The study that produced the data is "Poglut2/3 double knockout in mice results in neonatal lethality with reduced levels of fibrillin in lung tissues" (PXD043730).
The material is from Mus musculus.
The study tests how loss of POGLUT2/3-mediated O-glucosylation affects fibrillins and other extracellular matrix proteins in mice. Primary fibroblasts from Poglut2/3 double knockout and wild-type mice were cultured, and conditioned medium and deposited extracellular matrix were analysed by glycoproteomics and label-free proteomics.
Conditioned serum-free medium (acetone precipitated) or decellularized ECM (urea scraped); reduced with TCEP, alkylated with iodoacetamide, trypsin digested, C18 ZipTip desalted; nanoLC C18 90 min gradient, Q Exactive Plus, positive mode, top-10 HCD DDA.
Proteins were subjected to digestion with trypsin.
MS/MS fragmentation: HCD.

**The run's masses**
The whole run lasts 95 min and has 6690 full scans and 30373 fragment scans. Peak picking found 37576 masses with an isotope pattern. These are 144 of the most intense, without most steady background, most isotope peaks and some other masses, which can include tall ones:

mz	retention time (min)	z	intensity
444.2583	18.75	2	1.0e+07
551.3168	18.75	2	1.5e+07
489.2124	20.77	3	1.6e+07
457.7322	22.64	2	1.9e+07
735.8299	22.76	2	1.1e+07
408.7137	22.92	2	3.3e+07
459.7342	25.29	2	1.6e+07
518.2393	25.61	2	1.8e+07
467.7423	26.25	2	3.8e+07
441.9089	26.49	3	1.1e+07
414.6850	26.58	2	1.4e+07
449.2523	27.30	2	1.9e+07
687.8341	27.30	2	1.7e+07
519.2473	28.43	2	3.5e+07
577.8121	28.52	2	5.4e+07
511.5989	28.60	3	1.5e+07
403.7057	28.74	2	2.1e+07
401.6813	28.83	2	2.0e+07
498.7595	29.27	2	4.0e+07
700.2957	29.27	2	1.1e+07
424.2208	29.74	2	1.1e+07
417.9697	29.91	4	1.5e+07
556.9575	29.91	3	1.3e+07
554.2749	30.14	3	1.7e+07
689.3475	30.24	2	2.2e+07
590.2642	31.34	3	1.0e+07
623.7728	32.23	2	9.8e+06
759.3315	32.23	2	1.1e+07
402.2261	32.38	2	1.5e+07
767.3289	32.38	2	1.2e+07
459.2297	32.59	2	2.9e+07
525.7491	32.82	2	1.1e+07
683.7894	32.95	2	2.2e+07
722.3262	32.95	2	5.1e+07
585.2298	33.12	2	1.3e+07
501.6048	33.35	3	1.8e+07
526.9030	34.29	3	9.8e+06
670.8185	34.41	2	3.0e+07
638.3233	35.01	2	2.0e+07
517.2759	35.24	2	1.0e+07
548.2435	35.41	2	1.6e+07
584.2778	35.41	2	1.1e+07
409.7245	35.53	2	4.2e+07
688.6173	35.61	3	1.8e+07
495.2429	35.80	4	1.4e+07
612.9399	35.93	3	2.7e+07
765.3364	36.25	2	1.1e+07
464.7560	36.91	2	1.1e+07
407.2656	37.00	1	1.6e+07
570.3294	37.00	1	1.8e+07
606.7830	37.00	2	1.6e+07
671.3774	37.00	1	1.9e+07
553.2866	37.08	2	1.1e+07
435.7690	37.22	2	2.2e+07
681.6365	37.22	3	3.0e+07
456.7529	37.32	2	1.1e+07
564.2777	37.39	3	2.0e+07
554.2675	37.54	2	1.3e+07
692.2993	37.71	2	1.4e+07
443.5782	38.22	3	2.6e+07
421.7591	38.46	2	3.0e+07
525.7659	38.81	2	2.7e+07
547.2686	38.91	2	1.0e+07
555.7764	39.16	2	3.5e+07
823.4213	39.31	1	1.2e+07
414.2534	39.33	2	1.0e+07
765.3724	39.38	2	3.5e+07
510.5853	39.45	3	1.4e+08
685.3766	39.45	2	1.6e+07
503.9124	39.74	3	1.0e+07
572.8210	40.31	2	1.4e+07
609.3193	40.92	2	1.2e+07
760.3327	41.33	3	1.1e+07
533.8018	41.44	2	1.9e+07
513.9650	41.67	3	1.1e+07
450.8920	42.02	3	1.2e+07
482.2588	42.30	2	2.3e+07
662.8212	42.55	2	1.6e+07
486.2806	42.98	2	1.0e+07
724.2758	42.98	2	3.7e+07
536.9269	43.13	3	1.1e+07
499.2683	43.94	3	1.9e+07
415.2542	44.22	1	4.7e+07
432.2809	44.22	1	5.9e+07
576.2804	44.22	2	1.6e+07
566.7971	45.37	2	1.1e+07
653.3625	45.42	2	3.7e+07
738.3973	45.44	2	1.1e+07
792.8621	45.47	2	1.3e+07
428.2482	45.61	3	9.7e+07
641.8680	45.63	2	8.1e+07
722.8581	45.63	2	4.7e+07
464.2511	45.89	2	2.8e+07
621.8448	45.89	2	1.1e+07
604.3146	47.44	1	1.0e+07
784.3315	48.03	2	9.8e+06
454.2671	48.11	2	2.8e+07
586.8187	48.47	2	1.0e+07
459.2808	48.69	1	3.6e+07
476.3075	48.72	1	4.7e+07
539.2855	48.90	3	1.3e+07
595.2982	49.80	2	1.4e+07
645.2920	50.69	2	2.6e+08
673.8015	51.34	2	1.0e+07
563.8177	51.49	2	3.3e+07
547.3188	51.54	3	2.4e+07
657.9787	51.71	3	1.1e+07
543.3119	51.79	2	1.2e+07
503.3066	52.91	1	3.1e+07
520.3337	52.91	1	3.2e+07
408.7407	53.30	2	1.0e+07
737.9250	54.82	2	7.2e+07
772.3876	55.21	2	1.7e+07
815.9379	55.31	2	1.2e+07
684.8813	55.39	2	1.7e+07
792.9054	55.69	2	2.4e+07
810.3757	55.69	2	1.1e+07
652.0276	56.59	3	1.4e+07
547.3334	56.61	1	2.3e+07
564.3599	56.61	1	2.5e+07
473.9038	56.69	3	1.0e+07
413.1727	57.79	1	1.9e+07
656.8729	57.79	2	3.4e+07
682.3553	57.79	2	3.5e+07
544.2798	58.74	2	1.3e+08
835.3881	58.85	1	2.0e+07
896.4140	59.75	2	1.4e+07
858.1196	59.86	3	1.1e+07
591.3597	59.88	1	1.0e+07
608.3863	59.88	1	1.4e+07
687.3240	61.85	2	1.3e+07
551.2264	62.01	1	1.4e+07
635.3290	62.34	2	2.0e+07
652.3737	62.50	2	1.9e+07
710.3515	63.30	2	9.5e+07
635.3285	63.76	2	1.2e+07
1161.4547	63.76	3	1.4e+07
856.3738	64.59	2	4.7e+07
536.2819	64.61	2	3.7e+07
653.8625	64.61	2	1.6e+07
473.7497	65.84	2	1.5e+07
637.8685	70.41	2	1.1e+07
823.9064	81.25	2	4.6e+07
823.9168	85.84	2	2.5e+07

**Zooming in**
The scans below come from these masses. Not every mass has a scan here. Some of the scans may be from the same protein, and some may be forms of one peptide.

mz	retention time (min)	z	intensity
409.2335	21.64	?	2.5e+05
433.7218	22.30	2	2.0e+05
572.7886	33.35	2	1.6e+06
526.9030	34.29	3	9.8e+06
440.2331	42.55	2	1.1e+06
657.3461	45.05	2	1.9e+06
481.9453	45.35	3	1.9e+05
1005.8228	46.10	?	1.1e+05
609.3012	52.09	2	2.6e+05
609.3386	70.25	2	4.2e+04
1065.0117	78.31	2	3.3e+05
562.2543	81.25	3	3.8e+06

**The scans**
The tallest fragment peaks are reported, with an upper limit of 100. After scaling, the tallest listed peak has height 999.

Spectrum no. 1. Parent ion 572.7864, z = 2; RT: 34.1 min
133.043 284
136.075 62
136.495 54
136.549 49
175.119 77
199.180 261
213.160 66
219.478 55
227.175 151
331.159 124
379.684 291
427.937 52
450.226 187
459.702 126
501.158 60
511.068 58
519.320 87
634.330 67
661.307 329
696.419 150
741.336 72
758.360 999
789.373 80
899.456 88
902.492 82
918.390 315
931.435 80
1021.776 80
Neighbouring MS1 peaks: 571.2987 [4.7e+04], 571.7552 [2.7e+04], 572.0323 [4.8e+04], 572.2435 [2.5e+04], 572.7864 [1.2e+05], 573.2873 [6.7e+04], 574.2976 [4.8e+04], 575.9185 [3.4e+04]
Peptide call: ILC[Carbamidomethyl]PPC[Carbamidomethyl]TQR - 0.99
Interpreted peaks: {"133.04": "imm C(cam)", "175.12": "y1", "199.18": "a2", "227.18": "b2", "331.16": "y5 2+", "379.68": "y6 2+", "459.70": "y7 2+", "661.31": "y5", "741.34": "b6", "758.36": "y6", "918.39": "y7"}

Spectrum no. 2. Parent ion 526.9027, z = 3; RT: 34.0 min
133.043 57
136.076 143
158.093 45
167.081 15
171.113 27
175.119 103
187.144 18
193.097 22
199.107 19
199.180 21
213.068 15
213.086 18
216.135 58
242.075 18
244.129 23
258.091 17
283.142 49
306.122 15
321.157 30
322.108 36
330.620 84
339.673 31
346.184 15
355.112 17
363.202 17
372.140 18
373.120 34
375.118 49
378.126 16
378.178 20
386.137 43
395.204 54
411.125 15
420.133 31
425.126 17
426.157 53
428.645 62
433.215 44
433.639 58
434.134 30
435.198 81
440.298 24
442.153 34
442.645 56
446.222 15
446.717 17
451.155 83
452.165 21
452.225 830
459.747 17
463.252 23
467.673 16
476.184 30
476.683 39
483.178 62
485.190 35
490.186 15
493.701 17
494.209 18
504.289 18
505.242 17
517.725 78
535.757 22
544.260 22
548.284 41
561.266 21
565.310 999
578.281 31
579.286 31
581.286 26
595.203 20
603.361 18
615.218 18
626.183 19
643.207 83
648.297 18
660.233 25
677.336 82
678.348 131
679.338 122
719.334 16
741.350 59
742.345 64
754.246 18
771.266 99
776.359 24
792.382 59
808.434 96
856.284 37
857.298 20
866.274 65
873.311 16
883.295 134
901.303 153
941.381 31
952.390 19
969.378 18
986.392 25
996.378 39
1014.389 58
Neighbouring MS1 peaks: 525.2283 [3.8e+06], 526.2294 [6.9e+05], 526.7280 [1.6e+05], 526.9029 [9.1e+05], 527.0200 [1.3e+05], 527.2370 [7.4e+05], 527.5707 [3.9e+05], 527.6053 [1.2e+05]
Peptide call: no confident match

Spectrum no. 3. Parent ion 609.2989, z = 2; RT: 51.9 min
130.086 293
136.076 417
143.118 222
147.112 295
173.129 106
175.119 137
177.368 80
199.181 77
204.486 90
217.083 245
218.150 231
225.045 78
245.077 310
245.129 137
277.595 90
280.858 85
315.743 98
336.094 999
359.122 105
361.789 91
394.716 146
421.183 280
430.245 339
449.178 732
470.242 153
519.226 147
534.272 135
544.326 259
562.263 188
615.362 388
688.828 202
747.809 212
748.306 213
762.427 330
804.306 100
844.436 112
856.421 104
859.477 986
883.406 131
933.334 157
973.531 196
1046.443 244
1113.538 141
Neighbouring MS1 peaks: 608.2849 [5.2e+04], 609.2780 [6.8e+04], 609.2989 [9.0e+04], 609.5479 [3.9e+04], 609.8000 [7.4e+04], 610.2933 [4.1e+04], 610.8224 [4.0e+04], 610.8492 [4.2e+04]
Peptide call: DENPFAQGALR - 0.99
Interpreted peaks: {"175.12": "y1", "217.08": "a2", "245.08": "b2", "359.12": "b3", "430.25": "y8 2+", "544.33": "y5", "615.36": "y6", "762.43": "y7", "859.48": "y8", "973.53": "y9"}

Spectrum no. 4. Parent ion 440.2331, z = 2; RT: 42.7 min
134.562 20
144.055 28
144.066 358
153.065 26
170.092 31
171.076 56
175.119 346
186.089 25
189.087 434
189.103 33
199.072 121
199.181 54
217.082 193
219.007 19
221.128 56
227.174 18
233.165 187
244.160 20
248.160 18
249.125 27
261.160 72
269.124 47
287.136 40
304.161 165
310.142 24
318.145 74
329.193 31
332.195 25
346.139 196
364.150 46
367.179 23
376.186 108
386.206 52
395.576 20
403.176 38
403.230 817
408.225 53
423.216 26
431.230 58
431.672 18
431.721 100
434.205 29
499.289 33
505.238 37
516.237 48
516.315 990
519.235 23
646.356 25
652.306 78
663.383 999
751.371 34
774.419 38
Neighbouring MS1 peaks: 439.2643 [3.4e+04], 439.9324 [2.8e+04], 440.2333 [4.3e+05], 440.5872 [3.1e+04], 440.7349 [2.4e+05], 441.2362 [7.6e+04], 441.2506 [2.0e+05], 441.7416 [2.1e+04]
Peptide call: DTFLVER - 0.99
Interpreted peaks: {"175.12": "y1", "189.09": "a2", "199.07": "b2-H2O", "217.08": "b2", "221.13": "int(TF-CO)", "233.17": "int(FL-CO)", "249.13": "int(TF)", "261.16": "int(FL)", "287.14": "y2-NH3", "304.16": "y2", "332.20": "y5 2+", "346.14": "b3-H2O", "364.15": "b3", "386.21": "y3-NH3", "403.23": "y3", "431.23": "parent-H2O 2+", "431.72": "parent-NH3 2+", "499.29": "y4-NH3", "516.32": "y4", "646.36": "y5-NH3", "663.38": "y5"}

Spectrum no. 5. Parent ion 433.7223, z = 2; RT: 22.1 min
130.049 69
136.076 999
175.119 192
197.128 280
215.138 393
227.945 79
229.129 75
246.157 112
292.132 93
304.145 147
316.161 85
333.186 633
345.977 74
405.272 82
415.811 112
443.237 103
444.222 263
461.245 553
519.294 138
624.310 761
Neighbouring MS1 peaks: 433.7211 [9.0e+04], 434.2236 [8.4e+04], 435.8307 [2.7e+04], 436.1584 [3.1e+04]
Peptide call: ELYQSAR - 0.99
Interpreted peaks: {"136.08": "imm Y", "175.12": "y1", "215.14": "a2", "229.13": "y2-NH3", "246.16": "y2", "304.15": "y5-NH3 2+", "316.16": "y3-NH3", "333.19": "y3", "443.24": "y4-H2O", "444.22": "y4-NH3", "461.25": "y4", "624.31": "y5"}

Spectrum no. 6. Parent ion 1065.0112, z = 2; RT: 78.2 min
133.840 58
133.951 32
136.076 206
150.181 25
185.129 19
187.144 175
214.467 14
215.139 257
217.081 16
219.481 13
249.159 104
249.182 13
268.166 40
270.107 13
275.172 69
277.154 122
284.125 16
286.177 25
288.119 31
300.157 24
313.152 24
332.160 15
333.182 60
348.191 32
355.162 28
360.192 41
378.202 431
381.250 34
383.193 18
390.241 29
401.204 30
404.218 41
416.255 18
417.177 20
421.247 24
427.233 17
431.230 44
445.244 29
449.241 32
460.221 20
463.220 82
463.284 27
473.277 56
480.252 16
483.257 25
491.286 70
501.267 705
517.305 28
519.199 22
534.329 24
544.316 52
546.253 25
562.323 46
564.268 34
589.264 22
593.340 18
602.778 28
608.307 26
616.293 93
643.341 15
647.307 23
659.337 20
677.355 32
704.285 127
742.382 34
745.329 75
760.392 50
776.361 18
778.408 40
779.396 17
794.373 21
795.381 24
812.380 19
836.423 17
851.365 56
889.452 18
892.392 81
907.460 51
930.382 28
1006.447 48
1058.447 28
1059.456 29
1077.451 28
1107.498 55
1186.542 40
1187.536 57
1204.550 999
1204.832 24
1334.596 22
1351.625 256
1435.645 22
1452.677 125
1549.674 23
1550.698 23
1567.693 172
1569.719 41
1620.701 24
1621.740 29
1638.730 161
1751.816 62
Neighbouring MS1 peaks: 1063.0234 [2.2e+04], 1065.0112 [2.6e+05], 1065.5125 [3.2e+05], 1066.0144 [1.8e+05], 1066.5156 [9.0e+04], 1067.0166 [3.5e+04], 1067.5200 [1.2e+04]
Peptide call: not identified

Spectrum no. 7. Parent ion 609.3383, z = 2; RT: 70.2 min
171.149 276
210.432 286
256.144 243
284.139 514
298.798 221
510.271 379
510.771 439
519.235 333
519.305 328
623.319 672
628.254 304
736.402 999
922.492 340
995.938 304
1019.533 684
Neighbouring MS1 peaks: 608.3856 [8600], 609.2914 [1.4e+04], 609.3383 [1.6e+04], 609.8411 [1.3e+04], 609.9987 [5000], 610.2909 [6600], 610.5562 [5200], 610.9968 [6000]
Peptide call: VVPWIDVYAR - 0.90
Interpreted peaks: {"171.15": "a2", "256.14": "int(PW-CO)", "284.14": "int(PW)", "510.27": "y8 2+", "510.77": "y8 2+ iso1", "623.32": "y5", "736.40": "y6", "1019.53": "y8"}

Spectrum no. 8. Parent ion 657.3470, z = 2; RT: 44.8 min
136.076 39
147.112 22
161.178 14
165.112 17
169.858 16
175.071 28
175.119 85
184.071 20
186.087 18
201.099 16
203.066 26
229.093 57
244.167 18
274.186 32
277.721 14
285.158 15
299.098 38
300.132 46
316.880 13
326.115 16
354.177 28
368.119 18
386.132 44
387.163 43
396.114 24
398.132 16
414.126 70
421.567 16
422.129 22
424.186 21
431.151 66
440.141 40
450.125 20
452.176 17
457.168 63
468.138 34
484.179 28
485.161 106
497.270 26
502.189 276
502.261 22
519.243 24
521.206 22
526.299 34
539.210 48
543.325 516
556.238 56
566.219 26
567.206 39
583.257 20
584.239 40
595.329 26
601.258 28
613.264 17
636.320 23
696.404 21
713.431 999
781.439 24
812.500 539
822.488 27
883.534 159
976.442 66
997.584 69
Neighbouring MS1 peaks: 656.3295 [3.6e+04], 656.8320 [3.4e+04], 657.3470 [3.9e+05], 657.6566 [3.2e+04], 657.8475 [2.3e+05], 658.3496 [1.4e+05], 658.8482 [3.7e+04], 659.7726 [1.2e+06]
Peptide call: DSNNAVGLPATVR - 0.99
Interpreted peaks: {"175.07": "a2", "175.12": "y1", "186.09": "int(NA)", "201.10": "int(NN-CO)", "203.07": "b2", "229.09": "int(NN)", "274.19": "y2", "285.16": "int(NAV)", "299.10": "b3-H2O", "300.13": "int(NNA)", "387.16": "int(SNNA)", "414.13": "b4-NH3", "431.15": "b4", "484.18": "b5-H2O", "485.16": "b5-NH3", "502.19": "b5", "526.30": "y5-NH3", "543.33": "y5", "601.26": "b6", "696.40": "y7-NH3", "713.43": "y7", "812.50": "y8", "883.53": "y9", "997.58": "y10"}

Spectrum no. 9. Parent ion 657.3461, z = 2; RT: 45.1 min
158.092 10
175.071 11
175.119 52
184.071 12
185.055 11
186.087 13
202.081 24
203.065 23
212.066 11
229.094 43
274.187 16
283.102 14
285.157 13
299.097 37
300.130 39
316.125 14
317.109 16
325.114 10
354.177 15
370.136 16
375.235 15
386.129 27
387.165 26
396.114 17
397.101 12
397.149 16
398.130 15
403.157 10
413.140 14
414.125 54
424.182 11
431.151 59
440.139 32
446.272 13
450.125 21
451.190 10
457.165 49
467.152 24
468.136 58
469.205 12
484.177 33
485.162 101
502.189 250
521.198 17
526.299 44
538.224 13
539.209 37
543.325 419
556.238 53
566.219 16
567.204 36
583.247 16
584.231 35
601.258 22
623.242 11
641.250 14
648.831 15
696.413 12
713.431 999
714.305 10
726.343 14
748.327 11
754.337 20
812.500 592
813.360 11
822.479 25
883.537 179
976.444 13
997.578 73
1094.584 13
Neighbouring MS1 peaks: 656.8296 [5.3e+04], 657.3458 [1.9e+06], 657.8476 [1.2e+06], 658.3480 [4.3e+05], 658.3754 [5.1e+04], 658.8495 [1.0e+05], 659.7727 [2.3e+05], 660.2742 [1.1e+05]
Same precursor as scan 8 and at about the same time. Shared peaks include scan 8's b6, y1, y2, y5, y7, y8, y9 and y10.
Peptide call: DSNNAVGLPATVR - 0.99
Interpreted peaks: {"158.09": "y1-NH3", "175.07": "a2", "175.12": "y1", "184.07": "int(SN-H2O)", "185.06": "b2-H2O", "186.09": "int(NA)", "202.08": "int(SN)", "203.07": "b2", "229.09": "int(NN)", "274.19": "y2", "285.16": "int(NAV)", "299.10": "b3-H2O", "300.13": "int(NNA)", "316.13": "int(SNN)", "317.11": "b3", "375.24": "y3", "387.17": "int(SNNA)", "403.16": "a4", "413.14": "b4-H2O", "414.13": "b4-NH3", "431.15": "b4", "446.27": "y4", "484.18": "b5-H2O", "485.16": "b5-NH3", "502.19": "b5", "526.30": "y5-NH3", "543.33": "y5", "583.25": "b6-H2O", "584.23": "b6-NH3", "601.26": "b6", "641.25": "b7-NH3", "648.83": "parent-NH3 2+", "713.43": "y7", "754.34": "b8-NH3", "812.50": "y8", "883.54": "y9", "997.58": "y10"}

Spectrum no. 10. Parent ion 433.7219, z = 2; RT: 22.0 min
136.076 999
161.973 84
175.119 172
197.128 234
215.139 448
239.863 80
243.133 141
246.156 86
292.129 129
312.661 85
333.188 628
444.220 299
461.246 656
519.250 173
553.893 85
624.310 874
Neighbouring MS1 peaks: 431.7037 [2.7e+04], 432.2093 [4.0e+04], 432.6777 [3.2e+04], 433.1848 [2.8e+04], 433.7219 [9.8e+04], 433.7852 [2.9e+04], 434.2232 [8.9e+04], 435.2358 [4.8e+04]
Same precursor as scan 5 and at about the same time. Shared peaks include that scan's y1, y2, y3, y4 and y5.
Peptide call: ELYQSAR - 0.99
Interpreted peaks: {"136.08": "imm Y", "175.12": "y1", "215.14": "a2", "243.13": "b2", "246.16": "y2", "292.13": "int(YQ)", "312.66": "y5 2+", "333.19": "y3", "444.22": "y4-NH3", "461.25": "y4", "624.31": "y5"}

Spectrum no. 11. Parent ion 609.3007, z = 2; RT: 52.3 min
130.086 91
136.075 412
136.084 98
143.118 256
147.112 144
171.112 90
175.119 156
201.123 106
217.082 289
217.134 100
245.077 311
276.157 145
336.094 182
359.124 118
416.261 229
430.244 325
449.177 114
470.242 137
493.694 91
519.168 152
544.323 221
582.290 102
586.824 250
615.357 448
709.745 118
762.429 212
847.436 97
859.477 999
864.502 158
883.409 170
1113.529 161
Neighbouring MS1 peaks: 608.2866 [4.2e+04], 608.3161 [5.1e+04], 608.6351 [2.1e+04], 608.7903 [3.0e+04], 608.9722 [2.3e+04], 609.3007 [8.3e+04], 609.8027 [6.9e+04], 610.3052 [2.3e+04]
The same precursor as scan 3 and at about the same time. The peaks in common include that scan's b2, b3, y1, y5, y6, y7, y8 and y8 2+.
Peptide call: DENPFAQGALR - 0.99
Interpreted peaks: {"175.12": "y1", "217.08": "a2", "245.08": "b2", "359.12": "b3", "416.26": "y4", "430.24": "y8 2+", "544.32": "y5", "615.36": "y6", "762.43": "y7", "859.48": "y8"}

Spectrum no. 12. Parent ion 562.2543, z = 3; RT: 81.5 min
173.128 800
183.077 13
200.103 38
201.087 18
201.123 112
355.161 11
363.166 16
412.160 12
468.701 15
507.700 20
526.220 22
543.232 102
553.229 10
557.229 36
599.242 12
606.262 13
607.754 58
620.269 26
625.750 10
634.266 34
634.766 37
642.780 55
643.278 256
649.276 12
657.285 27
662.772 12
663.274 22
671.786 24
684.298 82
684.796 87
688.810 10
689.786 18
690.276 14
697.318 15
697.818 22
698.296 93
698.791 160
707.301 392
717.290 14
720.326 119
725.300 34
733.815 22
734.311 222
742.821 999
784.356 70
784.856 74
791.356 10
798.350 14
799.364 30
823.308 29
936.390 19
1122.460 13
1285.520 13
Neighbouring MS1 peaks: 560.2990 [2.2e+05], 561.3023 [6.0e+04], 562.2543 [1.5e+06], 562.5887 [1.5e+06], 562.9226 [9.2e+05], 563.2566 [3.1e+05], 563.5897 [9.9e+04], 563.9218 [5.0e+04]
Peptide call: unassigned

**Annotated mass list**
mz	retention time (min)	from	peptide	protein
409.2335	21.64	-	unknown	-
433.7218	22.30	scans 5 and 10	ELYQSAR	Sulf1
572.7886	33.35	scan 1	ILC[Carbamidomethyl]PPC[Carbamidomethyl]TQR	Vegfb
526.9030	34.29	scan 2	unknown	-
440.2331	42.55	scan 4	DTFLVER	Sulf1
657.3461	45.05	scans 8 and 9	DSNNAVGLPATVR	Sulf1
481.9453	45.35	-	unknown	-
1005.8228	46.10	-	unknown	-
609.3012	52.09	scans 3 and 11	DENPFAQGALR	Gsn
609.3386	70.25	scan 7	VVPWIDVYAR	Vegfb (or a close relative)
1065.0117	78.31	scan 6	unknown	-
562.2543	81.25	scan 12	unknown	-

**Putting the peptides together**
- Scans 1 and 7: 2 peptides of Isoform VEGF-B167 of Vascular endothelial growth factor B (Vegfb, P49766-2). These scans cover residues 35-44 and 140-148 of its 188 residues. 1 of the peptides could also come from a close relative.
- Scans 4, 5, 8, 9 and 10: 3 peptides of Extracellular sulfatase Sulf-1 (Sulf1, Q8K007). These scans cover residues 409-415, 600-612 and 630-636 of its 870 residues.